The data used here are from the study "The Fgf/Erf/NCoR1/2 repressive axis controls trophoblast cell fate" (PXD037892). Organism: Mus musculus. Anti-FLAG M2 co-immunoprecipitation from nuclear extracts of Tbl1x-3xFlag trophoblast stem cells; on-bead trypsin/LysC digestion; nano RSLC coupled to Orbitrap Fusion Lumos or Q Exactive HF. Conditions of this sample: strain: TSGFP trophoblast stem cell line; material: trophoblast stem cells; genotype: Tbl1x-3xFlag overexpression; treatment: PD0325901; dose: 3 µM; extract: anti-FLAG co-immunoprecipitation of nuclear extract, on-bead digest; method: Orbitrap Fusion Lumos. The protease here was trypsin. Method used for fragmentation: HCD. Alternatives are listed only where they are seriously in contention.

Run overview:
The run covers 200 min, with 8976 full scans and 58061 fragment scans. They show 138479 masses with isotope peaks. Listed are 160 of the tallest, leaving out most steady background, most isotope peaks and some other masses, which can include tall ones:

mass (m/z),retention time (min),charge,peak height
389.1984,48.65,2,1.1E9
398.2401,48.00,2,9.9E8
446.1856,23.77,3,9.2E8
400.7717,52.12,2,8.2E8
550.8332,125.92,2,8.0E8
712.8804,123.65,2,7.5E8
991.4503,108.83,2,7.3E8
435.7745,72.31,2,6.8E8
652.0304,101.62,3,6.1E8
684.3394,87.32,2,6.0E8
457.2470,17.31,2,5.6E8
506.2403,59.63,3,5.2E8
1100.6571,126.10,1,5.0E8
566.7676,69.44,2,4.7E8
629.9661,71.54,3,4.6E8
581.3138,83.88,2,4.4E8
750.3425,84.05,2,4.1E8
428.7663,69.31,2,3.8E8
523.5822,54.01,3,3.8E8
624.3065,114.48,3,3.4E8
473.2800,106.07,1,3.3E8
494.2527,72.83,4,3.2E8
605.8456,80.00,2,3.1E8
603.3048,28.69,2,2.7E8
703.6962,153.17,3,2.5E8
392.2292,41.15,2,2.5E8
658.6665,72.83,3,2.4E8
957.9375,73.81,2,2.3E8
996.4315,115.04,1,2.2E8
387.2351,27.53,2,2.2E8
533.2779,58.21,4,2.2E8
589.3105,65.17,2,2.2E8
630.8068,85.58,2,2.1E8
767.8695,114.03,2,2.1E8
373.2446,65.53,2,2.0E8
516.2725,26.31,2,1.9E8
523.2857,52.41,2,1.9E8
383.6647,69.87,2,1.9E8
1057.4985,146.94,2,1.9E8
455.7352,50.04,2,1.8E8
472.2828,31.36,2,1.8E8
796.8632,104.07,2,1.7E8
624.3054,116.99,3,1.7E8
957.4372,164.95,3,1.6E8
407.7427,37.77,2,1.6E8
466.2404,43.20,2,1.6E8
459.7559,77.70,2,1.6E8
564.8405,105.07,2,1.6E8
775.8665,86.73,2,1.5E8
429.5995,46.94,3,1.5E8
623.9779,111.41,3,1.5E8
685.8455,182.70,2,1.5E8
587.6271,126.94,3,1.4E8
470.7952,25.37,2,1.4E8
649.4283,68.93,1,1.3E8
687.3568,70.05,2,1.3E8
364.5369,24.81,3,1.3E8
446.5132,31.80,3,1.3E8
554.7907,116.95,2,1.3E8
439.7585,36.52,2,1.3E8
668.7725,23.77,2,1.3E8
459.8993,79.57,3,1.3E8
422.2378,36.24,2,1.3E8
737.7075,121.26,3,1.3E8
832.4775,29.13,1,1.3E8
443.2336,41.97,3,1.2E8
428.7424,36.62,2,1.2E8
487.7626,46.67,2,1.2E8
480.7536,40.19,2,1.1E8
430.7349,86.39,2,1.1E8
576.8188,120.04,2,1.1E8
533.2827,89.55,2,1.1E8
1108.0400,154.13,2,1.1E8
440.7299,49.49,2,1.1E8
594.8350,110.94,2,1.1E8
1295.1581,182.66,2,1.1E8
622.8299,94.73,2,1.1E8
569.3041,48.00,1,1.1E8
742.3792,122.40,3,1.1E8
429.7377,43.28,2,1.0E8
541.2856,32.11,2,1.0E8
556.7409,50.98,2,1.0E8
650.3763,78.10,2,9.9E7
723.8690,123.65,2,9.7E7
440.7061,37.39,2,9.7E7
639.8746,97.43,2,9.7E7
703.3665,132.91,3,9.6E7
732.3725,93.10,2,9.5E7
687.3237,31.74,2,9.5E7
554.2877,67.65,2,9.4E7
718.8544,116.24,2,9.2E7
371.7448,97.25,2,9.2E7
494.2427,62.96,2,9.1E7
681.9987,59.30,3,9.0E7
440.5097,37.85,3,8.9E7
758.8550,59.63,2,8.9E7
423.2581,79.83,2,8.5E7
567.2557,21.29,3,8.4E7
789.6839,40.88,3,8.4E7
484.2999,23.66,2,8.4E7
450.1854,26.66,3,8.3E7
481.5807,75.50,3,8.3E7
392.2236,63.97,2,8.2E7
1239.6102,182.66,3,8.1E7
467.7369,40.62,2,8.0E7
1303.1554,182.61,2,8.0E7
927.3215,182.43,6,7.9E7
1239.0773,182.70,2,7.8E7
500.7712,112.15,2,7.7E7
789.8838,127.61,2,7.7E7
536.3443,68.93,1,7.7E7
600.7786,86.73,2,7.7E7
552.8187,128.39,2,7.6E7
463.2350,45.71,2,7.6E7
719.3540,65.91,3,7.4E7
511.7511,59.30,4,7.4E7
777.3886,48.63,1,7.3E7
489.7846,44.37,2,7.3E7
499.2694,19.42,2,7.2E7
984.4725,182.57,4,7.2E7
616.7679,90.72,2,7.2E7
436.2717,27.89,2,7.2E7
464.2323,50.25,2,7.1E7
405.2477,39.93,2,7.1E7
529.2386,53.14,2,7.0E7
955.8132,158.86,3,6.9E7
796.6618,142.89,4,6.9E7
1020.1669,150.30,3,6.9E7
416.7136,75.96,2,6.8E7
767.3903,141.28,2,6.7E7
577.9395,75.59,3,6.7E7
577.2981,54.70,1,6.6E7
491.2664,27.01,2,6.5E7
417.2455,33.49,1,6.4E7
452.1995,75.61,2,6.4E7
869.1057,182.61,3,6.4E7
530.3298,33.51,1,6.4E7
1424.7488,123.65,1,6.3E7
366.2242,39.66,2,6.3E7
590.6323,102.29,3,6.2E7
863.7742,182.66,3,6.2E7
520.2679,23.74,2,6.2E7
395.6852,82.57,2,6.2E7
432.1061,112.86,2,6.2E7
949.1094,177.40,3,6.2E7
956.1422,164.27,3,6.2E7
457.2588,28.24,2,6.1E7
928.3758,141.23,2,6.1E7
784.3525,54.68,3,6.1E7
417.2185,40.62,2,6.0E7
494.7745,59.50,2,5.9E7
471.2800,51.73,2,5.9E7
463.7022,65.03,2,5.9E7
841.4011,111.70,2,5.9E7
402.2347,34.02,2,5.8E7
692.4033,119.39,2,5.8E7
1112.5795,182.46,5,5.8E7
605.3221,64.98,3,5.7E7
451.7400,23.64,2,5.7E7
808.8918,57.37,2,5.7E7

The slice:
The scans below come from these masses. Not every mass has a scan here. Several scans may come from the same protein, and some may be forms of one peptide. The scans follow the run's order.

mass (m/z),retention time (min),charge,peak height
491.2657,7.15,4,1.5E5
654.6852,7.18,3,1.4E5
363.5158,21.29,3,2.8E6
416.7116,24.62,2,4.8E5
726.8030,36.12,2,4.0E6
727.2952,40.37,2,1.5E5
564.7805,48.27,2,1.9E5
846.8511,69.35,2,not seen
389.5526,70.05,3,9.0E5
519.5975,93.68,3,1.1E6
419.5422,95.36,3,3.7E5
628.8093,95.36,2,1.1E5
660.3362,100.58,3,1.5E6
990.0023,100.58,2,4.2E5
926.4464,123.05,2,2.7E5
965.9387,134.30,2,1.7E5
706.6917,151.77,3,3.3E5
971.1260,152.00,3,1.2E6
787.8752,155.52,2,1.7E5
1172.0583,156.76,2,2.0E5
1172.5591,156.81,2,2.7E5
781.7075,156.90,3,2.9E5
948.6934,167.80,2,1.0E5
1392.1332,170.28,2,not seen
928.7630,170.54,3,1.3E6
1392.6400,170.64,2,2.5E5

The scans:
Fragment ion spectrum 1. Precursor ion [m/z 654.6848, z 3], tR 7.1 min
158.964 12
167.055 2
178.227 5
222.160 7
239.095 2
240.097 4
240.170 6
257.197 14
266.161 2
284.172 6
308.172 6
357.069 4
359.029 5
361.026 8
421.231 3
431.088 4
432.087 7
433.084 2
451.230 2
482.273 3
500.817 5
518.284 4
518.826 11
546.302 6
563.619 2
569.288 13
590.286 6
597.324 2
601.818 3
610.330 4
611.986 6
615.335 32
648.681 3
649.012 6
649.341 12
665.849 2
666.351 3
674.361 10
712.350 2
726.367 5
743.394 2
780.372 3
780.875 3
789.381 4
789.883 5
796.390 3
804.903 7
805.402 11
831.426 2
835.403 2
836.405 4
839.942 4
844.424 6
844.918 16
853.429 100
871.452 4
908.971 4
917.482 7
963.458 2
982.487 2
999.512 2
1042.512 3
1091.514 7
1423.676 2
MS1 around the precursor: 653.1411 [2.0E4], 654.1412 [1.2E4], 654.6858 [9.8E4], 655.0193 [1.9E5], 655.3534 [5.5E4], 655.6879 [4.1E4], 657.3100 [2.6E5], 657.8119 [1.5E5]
Best match: KKPPQQQQQQQPPHHK (secure)
Fragment annotation: 240.170 b2-NH3 | 257.197 b2 | 266.161 y2-H2O | 284.172 y2 | 308.172 y5(2+) | 421.231 y3 | 451.230 internal PPQQ | 482.273 b8(2+) | 518.284 y4 | 546.302 b9(2+) | 569.288 y14(3+) | 601.818 b10-NH3(2+) | 610.330 b10(2+) | 611.986 y15(3+) | 615.335 y5 | 648.681 p-H2O(3+) | 649.012 p-NH3(3+) | 649.341 p-NH3(3+)+i | 665.849 b11-NH3(2+) | 666.351 b11-NH3(2+)+i | 674.361 b11(2+) | 726.367 y6-NH3 | 743.394 y6 | 796.390 y13-NH3(2+) | 804.903 y13(2+) | 805.402 y13(2+)+i | 831.426 b14-NH3(2+) | 839.942 b14(2+) | 844.918 y14-NH3(2+) | 853.429 y14(2+) | 871.452 y7 | 908.971 y15-NH3(2+) | 917.482 y15(2+) | 982.487 y8-NH3 | 999.512 y8

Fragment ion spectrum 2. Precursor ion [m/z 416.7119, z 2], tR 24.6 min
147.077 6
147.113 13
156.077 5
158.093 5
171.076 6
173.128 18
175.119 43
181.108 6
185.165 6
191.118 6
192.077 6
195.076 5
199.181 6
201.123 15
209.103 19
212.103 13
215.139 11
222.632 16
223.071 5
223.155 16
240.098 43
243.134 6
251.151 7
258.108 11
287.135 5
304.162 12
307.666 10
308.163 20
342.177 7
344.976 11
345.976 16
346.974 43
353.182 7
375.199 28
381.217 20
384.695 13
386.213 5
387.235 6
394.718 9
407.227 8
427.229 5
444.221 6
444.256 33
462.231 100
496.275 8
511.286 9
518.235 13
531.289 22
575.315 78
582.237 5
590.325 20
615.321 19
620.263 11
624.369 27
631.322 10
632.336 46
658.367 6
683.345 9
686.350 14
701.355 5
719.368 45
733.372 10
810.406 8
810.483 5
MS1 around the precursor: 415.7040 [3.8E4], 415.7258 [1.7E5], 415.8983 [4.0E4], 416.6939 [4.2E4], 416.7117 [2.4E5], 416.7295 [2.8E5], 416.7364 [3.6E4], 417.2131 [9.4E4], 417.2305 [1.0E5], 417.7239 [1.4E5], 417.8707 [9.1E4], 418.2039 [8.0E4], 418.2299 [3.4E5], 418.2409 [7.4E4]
Best match: EQLSAER (secure)
Fragment annotation: 158.093 y1-NH3 | 175.119 y1 | 240.098 b2-H2O | 258.108 b2 | 287.135 y2-NH3 | 304.162 y2 | 353.182 b3-H2O | 375.199 y3 | 444.221 y4-H2O | 462.231 y4 | 575.315 y5 | 686.350 y6-NH3

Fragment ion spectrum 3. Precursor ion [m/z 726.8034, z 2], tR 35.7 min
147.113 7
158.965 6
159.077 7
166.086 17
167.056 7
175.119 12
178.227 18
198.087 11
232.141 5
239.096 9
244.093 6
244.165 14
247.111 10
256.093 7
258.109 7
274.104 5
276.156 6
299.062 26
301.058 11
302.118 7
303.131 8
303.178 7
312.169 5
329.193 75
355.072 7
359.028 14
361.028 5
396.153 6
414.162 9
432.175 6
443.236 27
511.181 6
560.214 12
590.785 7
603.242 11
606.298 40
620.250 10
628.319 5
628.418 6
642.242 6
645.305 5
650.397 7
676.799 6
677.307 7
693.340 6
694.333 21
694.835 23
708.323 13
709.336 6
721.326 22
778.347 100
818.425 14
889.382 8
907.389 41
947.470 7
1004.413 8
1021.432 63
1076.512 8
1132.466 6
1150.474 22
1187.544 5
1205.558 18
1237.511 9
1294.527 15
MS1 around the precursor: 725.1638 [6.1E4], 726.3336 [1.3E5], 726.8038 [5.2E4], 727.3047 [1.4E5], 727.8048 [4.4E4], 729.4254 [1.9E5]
Best match: ASGSENEGDYNPGR (secure)
Fragment annotation: 159.077 b2 | 175.119 y1 | 198.087 b3-H2O | 232.141 y2 | 244.093 internal EN | 256.093 internal GSE-H2O | 274.104 internal GSE | 303.131 b4 | 312.169 y3-NH3 | 329.193 y3 | 414.162 b5-H2O | 432.175 b5 | 443.236 y4 | 606.298 y5 | 721.326 y6 | 778.347 y7 | 889.382 y8-H2O | 907.389 y8 | 1004.413 y9-NH3 | 1021.432 y9 | 1132.466 y10-H2O | 1150.474 y10 | 1237.511 y11 | 1294.527 y12

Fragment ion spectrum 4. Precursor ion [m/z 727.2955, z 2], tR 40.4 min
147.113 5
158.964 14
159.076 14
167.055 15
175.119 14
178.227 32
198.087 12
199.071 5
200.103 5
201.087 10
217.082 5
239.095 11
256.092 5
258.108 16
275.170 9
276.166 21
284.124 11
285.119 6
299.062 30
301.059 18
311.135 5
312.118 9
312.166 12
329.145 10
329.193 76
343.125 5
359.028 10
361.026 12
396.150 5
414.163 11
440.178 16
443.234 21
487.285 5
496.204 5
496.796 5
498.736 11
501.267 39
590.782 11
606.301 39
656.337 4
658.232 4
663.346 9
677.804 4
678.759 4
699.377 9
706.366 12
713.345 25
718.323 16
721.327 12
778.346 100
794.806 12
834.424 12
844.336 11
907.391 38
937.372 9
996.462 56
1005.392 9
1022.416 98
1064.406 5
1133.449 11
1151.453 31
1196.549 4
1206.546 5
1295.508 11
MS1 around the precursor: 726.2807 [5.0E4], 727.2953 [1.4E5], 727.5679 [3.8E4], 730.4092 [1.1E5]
Compared with scan 3, this peptide measures about 0.98 Da heavier. Shared peaks include scan 3's b2, y1, y3, y4, y5, y6, y7 and y8. Shifted by that mass: scan 3's y9 to 1022.416, y10 to 1151.453, y12 to 1295.508.
Best match: ASGSEN(+0.98)EGDYNPGR (secure)
Fragment annotation: 159.076 b2 | 175.119 y1 | 198.087 b3-H2O | 199.071 internal SE-H2O | 217.082 internal SE | 285.119 b4-H2O | 312.166 y3-NH3 | 329.193 y3 | 414.163 b5-H2O | 443.234 y4 | 606.301 y5 | 658.232 b7-H2O | 721.327 y6 | 778.346 y7 | 907.391 y8 | 1005.392 y9-NH3 | 1022.416 y9 | 1133.449 y10-H2O | 1151.453 y10 | 1295.508 y12

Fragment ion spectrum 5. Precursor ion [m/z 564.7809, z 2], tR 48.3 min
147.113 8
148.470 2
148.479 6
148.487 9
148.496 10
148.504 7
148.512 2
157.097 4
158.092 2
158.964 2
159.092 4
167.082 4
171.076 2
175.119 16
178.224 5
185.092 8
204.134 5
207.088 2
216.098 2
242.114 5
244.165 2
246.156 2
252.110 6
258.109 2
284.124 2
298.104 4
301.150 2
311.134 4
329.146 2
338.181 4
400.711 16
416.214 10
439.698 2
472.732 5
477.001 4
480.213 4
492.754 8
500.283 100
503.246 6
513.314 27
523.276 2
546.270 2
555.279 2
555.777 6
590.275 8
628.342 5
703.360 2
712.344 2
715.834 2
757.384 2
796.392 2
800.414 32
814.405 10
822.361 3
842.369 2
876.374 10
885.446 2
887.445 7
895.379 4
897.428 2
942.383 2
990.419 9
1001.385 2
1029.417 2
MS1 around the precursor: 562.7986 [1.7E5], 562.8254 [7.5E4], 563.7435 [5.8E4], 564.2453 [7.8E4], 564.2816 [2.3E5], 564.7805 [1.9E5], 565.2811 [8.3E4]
Best match: SGPSPLSSPN(+0.98)GK (probable)
Fragment annotation: 147.113 y1 | 204.134 y2 | 242.114 b3 | 301.150 y3-H2O | 311.134 b4-H2O | 329.146 b4 | 400.711 y8(2+) | 416.214 y4 | 492.754 y10(2+) | 503.246 y5 | 555.777 p-H2O(2+) | 590.275 y6 | 703.360 y7 | 800.414 y8 | 887.445 y9

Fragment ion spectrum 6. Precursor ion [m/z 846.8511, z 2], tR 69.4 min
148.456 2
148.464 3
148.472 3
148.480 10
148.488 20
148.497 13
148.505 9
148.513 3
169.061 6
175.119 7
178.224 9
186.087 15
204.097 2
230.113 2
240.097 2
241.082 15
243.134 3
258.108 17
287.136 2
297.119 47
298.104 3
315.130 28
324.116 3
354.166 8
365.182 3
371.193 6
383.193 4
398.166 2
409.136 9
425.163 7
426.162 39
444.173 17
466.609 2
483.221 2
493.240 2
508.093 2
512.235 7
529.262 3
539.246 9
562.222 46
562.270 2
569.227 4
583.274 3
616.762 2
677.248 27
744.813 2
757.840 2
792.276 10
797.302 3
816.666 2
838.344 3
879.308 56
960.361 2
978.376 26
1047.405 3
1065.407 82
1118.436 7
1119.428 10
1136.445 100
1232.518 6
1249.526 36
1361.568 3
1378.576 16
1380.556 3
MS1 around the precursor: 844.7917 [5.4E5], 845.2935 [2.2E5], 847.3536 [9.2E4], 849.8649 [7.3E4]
Best match: EGQELASVSDDHTC(+45.99)R (secure)
Fragment annotation: 169.061 b2-H2O | 175.119 y1 | 186.087 internal GQ | 230.113 internal QE-CO | 240.097 internal QE-H2O | 243.134 internal EL | 258.108 internal QE | 287.136 a3 | 297.119 b3-H2O | 298.104 b3-NH3 | 315.130 b3 | 324.116 y2 | 371.193 internal QEL | 425.163 y3 | 426.162 b4-H2O | 444.173 b4 | 539.246 b5-H2O | 562.222 y4 | 677.248 y5 | 744.813 y13-H2O(2+) | 792.276 y6 | 838.344 p-NH3(2+) | 879.308 y7 | 960.361 y8-H2O | 978.376 y8 | 1047.405 y9-H2O | 1065.407 y9 | 1118.436 y10-H2O | 1119.428 y10-NH3 | 1136.445 y10 | 1249.526 y11 | 1378.576 y12

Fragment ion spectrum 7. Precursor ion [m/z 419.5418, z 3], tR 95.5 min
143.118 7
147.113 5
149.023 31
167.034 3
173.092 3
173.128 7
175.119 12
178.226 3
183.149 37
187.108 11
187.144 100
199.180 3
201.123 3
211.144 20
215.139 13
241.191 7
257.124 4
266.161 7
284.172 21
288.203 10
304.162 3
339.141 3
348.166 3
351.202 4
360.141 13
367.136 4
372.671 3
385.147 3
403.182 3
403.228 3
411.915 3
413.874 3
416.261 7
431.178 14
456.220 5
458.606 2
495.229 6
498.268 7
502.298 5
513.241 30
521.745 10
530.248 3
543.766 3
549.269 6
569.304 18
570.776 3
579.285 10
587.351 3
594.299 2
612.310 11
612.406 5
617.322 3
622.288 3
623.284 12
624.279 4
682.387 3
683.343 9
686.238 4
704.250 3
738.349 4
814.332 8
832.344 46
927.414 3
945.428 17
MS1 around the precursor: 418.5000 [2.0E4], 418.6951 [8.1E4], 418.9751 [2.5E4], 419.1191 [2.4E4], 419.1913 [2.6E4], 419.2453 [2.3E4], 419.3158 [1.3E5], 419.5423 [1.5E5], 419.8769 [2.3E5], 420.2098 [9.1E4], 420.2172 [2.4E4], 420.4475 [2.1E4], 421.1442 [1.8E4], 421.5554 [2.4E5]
Best match: TLPLC(+45.99)AVGGDHK (secure)
Fragment annotation: 147.113 y1 | 183.149 internal LP-CO | 187.144 a2 | 211.144 internal LP | 215.139 b2 | 257.124 y5(2+) | 266.161 y2-H2O | 284.172 y2 | 348.166 y10(3+) | 360.141 internal PLC(+45.99) | 367.136 internal GGDH | 431.178 internal PLC(+45.99)A | 456.220 y4 | 495.229 y5-H2O | 513.241 y5 | 521.745 y10(2+) | 530.248 internal PLC(+45.99)AV | 594.299 y6-H2O | 612.310 y6 | 683.343 y7 | 814.332 y8-H2O | 832.344 y8 | 927.414 y9-H2O | 945.428 y9

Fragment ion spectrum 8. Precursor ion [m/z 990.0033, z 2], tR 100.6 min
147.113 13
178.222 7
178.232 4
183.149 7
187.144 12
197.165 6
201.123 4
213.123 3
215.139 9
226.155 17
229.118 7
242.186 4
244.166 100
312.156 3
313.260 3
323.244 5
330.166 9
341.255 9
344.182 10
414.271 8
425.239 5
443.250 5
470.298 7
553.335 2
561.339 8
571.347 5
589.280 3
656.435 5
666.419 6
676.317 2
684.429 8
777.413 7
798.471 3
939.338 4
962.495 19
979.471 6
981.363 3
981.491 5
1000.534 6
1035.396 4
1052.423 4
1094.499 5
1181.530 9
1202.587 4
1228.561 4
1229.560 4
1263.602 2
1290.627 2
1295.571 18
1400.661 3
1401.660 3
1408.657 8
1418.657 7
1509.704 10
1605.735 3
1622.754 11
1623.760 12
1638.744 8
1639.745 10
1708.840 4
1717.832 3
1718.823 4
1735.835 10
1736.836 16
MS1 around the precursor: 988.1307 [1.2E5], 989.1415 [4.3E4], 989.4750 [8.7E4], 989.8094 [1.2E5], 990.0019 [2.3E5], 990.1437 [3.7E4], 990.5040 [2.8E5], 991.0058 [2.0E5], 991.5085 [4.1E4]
Best match: KIVETINSDSDSEFGIPK (secure)
Fragment annotation: 147.113 y1 | 201.123 internal VE-CO | 226.155 y2-H2O | 229.118 internal VE | 242.186 b2 | 244.166 y2 | 312.156 internal VET-H2O | 313.260 a3 | 323.244 b3-H2O | 330.166 internal VET | 341.255 b3 | 414.271 y4 | 470.298 b4 | 553.335 b5-H2O | 561.339 y5 | 571.347 b5 | 656.435 a6 | 666.419 b6-H2O | 684.429 b6 | 777.413 y7 | 798.471 b7 | 979.471 y9 | 981.491 p-NH3(2+) | 1000.534 b9 | 1094.499 y10 | 1181.530 y11 | 1202.587 b11 | 1295.571 y12 | 1400.661 b13-H2O | 1401.660 b13-H2O+i | 1408.657 y13 | 1418.657 b13 | 1509.704 y14 | 1605.735 b15-NH3 | 1622.754 b15 | 1623.760 b15+i | 1638.744 y15 | 1639.745 y15+i | 1717.832 b16-H2O | 1718.823 b16-NH3 | 1735.835 b16 | 1736.836 b16+i
Likely interfering peptide: TLEVVSPSQSVTGSAGHTPYYQSPTDEK/3 at m/z 989.14, with 215.139 b2 | 344.182 b3 | 443.250 b4 | 589.280 y5 | 676.317 y6

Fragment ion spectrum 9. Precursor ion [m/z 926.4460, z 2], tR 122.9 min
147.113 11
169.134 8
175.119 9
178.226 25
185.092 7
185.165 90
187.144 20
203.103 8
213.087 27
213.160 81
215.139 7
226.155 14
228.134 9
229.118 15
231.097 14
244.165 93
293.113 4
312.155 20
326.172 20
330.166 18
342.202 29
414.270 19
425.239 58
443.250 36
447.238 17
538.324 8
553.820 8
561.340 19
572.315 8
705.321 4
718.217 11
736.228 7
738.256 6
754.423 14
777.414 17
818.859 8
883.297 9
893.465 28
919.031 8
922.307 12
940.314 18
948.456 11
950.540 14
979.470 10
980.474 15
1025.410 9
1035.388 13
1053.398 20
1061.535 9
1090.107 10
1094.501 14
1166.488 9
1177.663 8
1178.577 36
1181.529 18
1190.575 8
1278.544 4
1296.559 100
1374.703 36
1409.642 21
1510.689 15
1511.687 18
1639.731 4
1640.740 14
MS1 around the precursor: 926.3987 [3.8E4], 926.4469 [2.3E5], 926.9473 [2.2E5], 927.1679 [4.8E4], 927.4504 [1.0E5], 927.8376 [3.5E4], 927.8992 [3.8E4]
Against scan 8, the neutral mass is about 127.11 Da lighter. Shared peaks include that scan's y1, y2, y4, y5, y7, y9, y10 and y11.
Best match: IVETIN(+0.98)SDSDSEFGIPK (secure)
Fragment annotation: 147.113 y1 | 185.165 a2 | 187.144 internal TI-CO | 203.103 internal ET-CO | 213.087 internal ET-H2O | 213.160 b2 | 215.139 internal TI | 226.155 y2-H2O | 229.118 internal VE | 231.097 internal ET | 244.165 y2 | 312.155 internal VET-H2O | 330.166 internal VET | 342.202 b3 | 414.270 y4 | 425.239 b4-H2O | 443.250 b4 | 538.324 b5-H2O | 561.340 y5 | 705.321 y13(2+) | 777.414 y7 | 979.470 y9 | 1094.501 y10 | 1181.529 y11 | 1278.544 y12-H2O | 1296.559 y12 | 1409.642 y13 | 1510.689 y14 | 1511.687 y14+i | 1639.731 y15

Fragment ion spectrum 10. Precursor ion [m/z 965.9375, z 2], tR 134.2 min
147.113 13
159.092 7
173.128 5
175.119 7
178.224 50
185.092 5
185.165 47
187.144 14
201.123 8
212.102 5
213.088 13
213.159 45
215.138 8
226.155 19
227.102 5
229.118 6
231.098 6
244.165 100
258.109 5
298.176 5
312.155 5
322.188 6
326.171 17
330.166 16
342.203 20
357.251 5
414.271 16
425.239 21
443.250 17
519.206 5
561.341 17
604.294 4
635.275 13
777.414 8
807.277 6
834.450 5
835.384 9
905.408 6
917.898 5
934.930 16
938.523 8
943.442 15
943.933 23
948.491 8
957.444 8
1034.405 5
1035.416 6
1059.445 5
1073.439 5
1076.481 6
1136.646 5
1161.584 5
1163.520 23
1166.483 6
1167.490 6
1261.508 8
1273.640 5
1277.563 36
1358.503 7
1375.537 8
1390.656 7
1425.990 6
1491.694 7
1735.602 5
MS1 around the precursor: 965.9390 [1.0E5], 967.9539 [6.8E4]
Against scan 8, the neutral mass is about 48.13 Da lighter. The peaks in common include that scan's y1, y2, y4, y5 and y7.
Best match: IVETINSDS(+79.97)DSEFGIPK (probable)
Fragment annotation: 147.113 y1 | 185.165 a2 | 187.144 internal TI-CO | 201.123 internal VE-CO | 213.088 internal ET-H2O | 213.159 b2 | 215.138 internal TI | 226.155 y2-H2O | 229.118 internal VE | 231.098 internal ET | 244.165 y2 | 312.155 internal VET-H2O | 330.166 internal VET | 342.203 b3 | 357.251 y3 | 414.271 y4 | 425.239 b4-H2O | 443.250 b4 | 561.341 y5 | 777.414 y7 | 1059.445 y9 | 1076.481 y10-H3PO4 | 1163.520 y11-H3PO4 | 1261.508 y11 | 1277.563 y12-H3PO4 | 1358.503 y12-NH3 | 1375.537 y12 | 1390.656 y13-H3PO4 | 1491.694 y14-H3PO4

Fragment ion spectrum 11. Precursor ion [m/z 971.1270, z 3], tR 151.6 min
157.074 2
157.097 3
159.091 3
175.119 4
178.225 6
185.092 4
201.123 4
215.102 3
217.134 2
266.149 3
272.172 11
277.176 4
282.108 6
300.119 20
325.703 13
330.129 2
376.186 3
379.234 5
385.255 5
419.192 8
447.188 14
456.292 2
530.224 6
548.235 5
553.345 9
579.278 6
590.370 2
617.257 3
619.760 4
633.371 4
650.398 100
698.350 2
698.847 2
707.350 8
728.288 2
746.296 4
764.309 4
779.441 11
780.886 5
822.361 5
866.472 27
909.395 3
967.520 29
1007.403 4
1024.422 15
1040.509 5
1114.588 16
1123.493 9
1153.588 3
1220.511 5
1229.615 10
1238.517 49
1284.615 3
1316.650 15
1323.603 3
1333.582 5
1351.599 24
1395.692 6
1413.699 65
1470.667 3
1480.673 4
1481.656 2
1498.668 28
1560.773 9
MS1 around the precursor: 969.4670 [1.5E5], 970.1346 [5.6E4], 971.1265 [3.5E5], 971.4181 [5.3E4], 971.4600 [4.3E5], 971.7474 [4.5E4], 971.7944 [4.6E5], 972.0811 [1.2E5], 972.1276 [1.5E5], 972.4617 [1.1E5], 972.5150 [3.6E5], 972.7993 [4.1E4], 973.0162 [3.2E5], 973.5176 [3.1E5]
Best match: KTSFDQDSDVDIFPSDFTSEPPALPR (secure)
Fragment annotation: 157.097 internal PS-CO | 175.119 y1 | 185.092 internal PS | 215.102 internal DV | 266.149 internal PPA | 272.172 y2 | 277.176 y5(2+) | 282.108 internal PSD-H2O | 300.119 internal PSD | 325.703 y6(2+) | 330.129 internal DVD | 376.186 internal DIF | 379.234 internal PPAL | 385.255 y3 | 447.188 internal FPSD | 456.292 y4 | 548.235 internal PSDFT | 553.345 y5 | 579.278 b5 | 619.760 b11(2+) | 633.371 y6-NH3 | 650.398 y6 | 698.350 y13-H2O(2+) | 698.847 y13-NH3(2+) | 779.441 y7 | 780.886 y14(2+) | 822.361 b7 | 866.472 y8 | 909.395 b8 | 967.520 y9 | 1007.403 b9-NH3 | 1024.422 b9 | 1114.588 y10 | 1123.493 b10 | 1220.511 b11-H2O | 1229.615 y11 | 1238.517 b11 | 1316.650 y12 | 1323.603 a12 | 1333.582 b12-H2O | 1351.599 b12 | 1395.692 y13-H2O | 1413.699 y13 | 1470.667 a13 | 1498.668 b13 | 1560.773 y14

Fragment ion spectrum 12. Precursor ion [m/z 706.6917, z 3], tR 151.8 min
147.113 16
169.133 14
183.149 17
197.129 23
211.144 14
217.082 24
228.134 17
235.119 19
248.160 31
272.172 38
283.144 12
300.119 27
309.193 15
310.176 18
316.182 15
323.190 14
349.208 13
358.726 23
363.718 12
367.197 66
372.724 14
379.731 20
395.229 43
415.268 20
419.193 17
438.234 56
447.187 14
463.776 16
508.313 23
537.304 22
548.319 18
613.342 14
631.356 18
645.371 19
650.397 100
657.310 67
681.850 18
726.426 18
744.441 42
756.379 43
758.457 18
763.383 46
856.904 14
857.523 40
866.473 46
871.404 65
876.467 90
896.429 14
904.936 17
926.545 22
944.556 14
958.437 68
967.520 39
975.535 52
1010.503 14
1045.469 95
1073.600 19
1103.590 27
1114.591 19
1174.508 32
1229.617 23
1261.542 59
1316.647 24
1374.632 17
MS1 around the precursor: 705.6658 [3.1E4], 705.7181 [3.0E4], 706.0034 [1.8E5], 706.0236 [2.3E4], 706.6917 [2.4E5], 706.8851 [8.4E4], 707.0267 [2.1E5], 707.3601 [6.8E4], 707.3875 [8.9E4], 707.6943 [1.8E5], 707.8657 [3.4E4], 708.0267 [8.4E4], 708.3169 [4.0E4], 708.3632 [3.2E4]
Best match: VPLPHSILSESSDVC(+45.99)LFTK (secure)
Fragment annotation: 147.113 y1 | 169.133 a2 | 183.149 internal PL-CO | 197.129 b2 | 211.144 internal PL | 217.082 internal SE | 235.119 internal PH | 248.160 y2 | 316.182 b6(2+) | 363.718 b7-H2O(2+) | 372.724 b7(2+) | 395.229 y3 | 463.776 b9-H2O(2+) | 508.313 y4 | 537.304 b10(2+) | 548.319 internal PHSIL | 613.342 b6-H2O | 631.356 b6 | 645.371 internal PLPHSI | 657.310 y5 | 681.850 b13(2+) | 726.426 b7-H2O | 744.441 b7 | 756.379 y6 | 857.523 b8 | 871.404 y7 | 904.936 y16(2+) | 926.545 b9-H2O | 944.556 b9 | 958.437 y8 | 1045.469 y9 | 1073.600 b10 | 1174.508 y10 | 1261.542 y11 | 1374.632 y12

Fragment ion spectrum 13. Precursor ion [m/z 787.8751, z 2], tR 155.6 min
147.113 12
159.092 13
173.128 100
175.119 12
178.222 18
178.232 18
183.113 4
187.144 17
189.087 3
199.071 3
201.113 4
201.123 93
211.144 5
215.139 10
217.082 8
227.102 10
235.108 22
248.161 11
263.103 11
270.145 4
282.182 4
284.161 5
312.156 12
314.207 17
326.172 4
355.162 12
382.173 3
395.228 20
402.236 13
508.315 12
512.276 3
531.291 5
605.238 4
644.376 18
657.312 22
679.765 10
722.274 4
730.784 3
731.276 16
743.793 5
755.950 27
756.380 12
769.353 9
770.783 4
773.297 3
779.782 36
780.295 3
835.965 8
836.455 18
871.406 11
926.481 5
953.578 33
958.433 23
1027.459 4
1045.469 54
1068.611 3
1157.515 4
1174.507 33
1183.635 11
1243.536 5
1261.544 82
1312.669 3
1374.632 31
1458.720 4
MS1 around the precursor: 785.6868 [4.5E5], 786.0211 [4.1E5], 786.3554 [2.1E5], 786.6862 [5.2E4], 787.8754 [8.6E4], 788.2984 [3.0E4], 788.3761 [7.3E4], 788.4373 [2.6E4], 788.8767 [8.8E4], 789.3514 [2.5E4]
Relative to scan 12, this peptide measures about 543.32 Da lighter. Recurring here: that scan's y5, y6, y7, y8, y9, y10, y11 and y12. Shifted by that mass: that scan's b7 to 201.123 (b2 here), b8 to 314.207 (b3 here).
Best match: SILSESSDVC(+45.99)LFTK (secure)
Fragment annotation: 147.113 y1 | 173.128 a2 | 183.113 b2-H2O | 189.087 internal SE-CO | 199.071 internal SE-H2O | 201.123 b2 | 217.082 internal SE | 248.161 y2 | 314.207 b3 | 395.228 y3 | 508.315 y4 | 512.276 b5-H2O | 657.312 y5 | 756.380 y6 | 871.406 y7 | 958.433 y8 | 1027.459 y9-H2O | 1045.469 y9 | 1174.507 y10 | 1243.536 y11-H2O | 1261.544 y11 | 1374.632 y12

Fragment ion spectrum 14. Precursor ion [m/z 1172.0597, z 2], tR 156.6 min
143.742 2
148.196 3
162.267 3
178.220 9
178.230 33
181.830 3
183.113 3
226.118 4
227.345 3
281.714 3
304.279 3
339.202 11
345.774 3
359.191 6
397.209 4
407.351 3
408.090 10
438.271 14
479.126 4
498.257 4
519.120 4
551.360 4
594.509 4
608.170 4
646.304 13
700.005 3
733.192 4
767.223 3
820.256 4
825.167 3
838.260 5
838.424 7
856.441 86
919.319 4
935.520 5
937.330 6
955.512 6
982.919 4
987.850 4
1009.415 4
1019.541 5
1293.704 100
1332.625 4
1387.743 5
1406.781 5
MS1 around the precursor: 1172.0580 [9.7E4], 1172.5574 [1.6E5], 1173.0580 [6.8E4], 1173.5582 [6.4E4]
Best match: VTEEC(+45.99)EEAIPQLVPIGETPDK (probable)
Fragment annotation: 183.113 b2-H2O | 226.118 internal PQ | 339.202 internal IPQ | 359.191 y3 | 397.209 internal PIGE | 408.090 internal EEC(+45.99) | 438.271 internal PQLV | 479.126 internal C(+45.99)EEA | 498.257 internal PIGET | 646.304 y6 | 838.424 y8-H2O | 856.441 y8 | 919.319 b8-H2O | 937.330 b8 | 955.512 y9 | 1293.704 y12 | 1406.781 y13

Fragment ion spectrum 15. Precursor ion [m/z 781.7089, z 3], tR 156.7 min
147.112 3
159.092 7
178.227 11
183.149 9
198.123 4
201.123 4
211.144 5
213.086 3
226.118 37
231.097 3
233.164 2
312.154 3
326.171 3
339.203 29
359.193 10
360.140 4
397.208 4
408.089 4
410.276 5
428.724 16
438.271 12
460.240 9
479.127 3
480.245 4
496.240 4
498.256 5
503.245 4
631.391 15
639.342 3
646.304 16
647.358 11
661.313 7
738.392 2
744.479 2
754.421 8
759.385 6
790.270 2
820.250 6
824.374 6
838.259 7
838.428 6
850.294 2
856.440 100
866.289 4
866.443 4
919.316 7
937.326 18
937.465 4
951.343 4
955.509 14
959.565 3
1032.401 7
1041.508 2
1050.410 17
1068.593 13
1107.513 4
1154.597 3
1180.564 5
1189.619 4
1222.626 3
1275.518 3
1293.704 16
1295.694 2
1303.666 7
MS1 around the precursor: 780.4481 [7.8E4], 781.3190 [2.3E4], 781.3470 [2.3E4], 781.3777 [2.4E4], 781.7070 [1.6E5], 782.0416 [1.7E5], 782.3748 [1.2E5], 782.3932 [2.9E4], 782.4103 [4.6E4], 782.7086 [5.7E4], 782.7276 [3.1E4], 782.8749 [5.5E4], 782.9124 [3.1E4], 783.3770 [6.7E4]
The same neutral mass as scan 14, in a different charge state and at about the same time. The peaks in common include that scan's b8, y3, y6, y8, y9 and y12.
Best match: VTEEC(+45.99)EEAIPQLVPIGETPDK (secure)
Fragment annotation: 147.112 y1 | 183.149 internal IP-CO | 198.123 internal PQ-CO | 201.123 b2 | 211.144 internal IP | 213.086 internal PD | 226.118 internal PQ | 231.097 internal TE | 312.154 b3-H2O | 339.203 internal IPQ | 359.193 y3 | 360.140 internal TEE | 397.208 internal PIGE | 408.089 internal EEC(+45.99) | 428.724 y8(2+) | 438.271 internal PQLV | 460.240 y4 | 479.127 internal C(+45.99)EEA | 498.256 internal PIGET | 646.304 y6 | 647.358 y12(2+) | 759.385 y7 | 838.428 y8-H2O | 856.440 y8 | 866.289 b7 | 919.316 b8-H2O | 937.326 b8 | 955.509 y9 | 1032.401 b9-H2O | 1050.410 b9 | 1068.593 y10 | 1275.518 b11 | 1293.704 y12

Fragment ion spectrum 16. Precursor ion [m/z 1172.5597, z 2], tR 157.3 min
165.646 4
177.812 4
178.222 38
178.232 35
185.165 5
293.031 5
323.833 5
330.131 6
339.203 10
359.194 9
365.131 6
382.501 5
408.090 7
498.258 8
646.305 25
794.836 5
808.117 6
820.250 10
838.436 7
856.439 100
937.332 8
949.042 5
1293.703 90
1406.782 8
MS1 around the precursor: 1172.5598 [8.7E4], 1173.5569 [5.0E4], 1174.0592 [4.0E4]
Best match: VTEEC(+45.99)EEAIPQLVPIGETPDK as its M+1 isotope (probable)
Fragment annotation: 330.131 internal EEA | 339.203 internal IPQ | 359.194 y3 | 408.090 internal EEC(+45.99) | 498.258 internal PIGET | 646.305 y6 | 838.436 y8-H2O | 856.439 y8 | 937.332 b8 | 1293.703 y12 | 1406.782 y13

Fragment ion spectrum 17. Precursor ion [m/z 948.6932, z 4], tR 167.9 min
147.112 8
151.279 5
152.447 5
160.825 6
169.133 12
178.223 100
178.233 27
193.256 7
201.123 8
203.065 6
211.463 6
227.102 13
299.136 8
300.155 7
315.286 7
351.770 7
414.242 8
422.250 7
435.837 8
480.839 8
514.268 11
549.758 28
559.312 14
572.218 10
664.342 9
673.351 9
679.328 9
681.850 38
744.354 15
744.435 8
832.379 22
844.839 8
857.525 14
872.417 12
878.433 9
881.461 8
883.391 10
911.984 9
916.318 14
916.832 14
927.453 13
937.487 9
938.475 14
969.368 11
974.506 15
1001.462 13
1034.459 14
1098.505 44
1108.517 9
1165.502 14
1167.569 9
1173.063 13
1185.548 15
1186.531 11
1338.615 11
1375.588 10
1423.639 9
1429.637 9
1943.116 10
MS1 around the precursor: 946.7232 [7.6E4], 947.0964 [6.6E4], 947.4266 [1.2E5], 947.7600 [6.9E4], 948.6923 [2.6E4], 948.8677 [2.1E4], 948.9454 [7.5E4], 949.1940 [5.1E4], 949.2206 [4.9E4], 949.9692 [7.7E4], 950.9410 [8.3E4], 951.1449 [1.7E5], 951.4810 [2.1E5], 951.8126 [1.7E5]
Best match: VPLPHSILSESSDVC(+45.99)LFTKDEFDSPEQTEGFYK as its M+1 isotope (probable)
Fragment annotation: 147.112 y1 | 169.133 a2 | 514.268 y4 | 549.758 y9(2+) | 681.850 b13(2+) | 744.354 y6 | 744.435 b7 | 857.525 b8 | 872.417 y7 | 1001.462 y8 | 1034.459 y17(2+) | 1098.505 y9 | 1165.502 y19(2+) | 1185.548 y10 | 1338.615 b24-NH3(2+) | 1429.637 y12-H2O

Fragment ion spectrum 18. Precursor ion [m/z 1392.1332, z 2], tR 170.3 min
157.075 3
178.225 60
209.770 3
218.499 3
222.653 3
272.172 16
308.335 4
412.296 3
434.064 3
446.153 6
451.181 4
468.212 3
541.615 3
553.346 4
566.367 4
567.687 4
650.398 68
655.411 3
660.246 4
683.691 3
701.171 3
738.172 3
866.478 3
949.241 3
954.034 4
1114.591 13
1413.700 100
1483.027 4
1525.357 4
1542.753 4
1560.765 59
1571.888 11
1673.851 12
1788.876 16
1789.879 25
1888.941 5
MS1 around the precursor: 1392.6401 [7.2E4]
Compared with scan 11, this peptide measures about 128.11 Da lighter. Recurring here: that scan's y2, y5, y6, y8, y10, y13 and y14. Shifted by that mass: that scan's b5 to 451.181 (b4 here).
Best match: TSFDQDSDVDIFPSDFTSEPPALPR (probable)
Fragment annotation: 272.172 y2 | 446.153 internal DQDS | 451.181 b4 | 553.346 y5 | 650.398 y6 | 866.478 y8 | 1114.591 y10 | 1413.700 y13 | 1542.753 y14-H2O | 1560.765 y14 | 1673.851 y15 | 1788.876 y16 | 1789.879 y16+i

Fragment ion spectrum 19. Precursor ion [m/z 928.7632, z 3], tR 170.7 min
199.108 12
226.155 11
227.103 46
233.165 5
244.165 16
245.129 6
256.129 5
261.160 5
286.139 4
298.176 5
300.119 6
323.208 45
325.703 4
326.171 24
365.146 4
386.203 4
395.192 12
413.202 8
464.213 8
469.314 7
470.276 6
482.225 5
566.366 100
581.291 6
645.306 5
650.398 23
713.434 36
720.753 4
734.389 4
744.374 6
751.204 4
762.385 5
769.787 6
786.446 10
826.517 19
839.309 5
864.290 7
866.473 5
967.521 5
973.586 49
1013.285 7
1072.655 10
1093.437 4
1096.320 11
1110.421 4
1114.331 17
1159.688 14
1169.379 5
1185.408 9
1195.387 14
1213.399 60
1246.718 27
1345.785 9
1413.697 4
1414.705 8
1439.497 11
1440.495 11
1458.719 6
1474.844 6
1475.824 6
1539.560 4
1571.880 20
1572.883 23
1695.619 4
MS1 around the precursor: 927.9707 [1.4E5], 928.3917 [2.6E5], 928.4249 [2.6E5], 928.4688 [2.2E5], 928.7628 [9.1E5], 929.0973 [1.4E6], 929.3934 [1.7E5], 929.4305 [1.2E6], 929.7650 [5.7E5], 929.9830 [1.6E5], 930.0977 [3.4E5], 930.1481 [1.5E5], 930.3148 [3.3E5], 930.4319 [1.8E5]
Best match: TSFDQDSDVDIFPSDFTSEPPALPR as its M+1 isotope (uncertain)
Fragment annotation: 325.703 y6(2+) | 650.398 y6 | 866.473 y8 | 967.521 y9 | 1110.421 b10 | 1413.697 y13 | 1414.705 y13+i

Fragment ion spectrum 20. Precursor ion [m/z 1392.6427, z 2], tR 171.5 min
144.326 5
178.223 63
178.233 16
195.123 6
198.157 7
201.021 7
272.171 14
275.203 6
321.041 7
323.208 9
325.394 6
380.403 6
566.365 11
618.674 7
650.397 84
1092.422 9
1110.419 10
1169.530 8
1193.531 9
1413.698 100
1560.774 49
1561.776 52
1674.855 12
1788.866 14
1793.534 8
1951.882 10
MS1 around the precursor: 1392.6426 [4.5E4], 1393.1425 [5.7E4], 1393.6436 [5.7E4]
Best match: TSFDQDSDVDIFPSDFTSEPPALPR as its M+1 isotope (probable)
Fragment annotation: 272.171 y2 | 650.397 y6 | 1110.419 b10 | 1413.698 y13 | 1560.774 y14 | 1561.776 y14+i | 1788.866 y16

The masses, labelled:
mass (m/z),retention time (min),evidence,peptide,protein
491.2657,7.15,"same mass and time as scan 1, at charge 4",KKPPQQQQQQQPPHHK,Ankrd17
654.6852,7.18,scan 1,KKPPQQQQQQQPPHHK,Ankrd17
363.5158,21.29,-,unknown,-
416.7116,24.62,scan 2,EQLSAER,Smc3
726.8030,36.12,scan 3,ASGSENEGDYNPGR,Top2b
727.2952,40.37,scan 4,ASGSEN(+0.98)EGDYNPGR,Top2b
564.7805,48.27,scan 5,SGPSPLSSPN(+0.98)GK,Ankrd17
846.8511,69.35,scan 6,EGQELASVSDDHTC(+45.99)R,Nup37
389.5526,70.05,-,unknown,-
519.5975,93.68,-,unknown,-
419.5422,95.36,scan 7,TLPLC(+45.99)AVGGDHK,Nup37
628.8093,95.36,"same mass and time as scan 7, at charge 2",TLPLC(+45.99)AVGGDHK,Nup37
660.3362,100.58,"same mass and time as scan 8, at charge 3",KIVETINSDSDSEFGIPK,Top2b
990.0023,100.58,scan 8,KIVETINSDSDSEFGIPK,Top2b
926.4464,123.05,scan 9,IVETIN(+0.98)SDSDSEFGIPK,Top2b
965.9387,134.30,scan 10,IVETINSDS(+79.97)DSEFGIPK,Top2b
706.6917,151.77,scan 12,VPLPHSILSESSDVC(+45.99)LFTK,Rsl1d1
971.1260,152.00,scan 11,KTSFDQDSDVDIFPSDFTSEPPALPR,Top2b
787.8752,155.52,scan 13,SILSESSDVC(+45.99)LFTK,Rsl1d1
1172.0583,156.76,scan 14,VTEEC(+45.99)EEAIPQLVPIGETPDK,Rsl1d1
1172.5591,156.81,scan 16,VTEEC(+45.99)EEAIPQLVPIGETPDK as its M+1 isotope,Rsl1d1
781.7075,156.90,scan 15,VTEEC(+45.99)EEAIPQLVPIGETPDK,Rsl1d1
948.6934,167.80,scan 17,VPLPHSILSESSDVC(+45.99)LFTKDEFDSPEQTEGFYK as its M+1 isotope,Rsl1d1
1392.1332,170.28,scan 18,TSFDQDSDVDIFPSDFTSEPPALPR,Top2b
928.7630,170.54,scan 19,TSFDQDSDVDIFPSDFTSEPPALPR as its M+1 isotope (uncertain),"Top2b, if the peptide is right"
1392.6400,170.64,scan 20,TSFDQDSDVDIFPSDFTSEPPALPR as its M+1 isotope,Top2b

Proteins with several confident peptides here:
- Scans 1 and 5: 2 peptides of Ankyrin repeat domain-containing protein 17 (Ankrd17, Q99NH0). These scans cover residues 56-71 and 1689-1700 of its 2603 residues.
- Scans 3, 4, 8, 9, 10, 11, 18 and 20: 5 peptides of DNA topoisomerase 2-beta (Top2b, Q64511). These scans cover residues 1502-1519, 1536-1549 and 1561-1586 of its 1612 residues. Scan 19 may belong here too.
- Scans 6 and 7: 2 peptides of Nucleoporin Nup37 (Nup37, Q9CWU9). These scans cover residues 136-150 and 307-318 of its 326 residues.
- Scans 12, 13, 14, 15, 16 and 17: 4 peptides of Ribosomal L1 domain-containing protein 1 (Rsl1d1, Q8BVY0). These scans cover residues 82-114 and 343-363 of its 452 residues.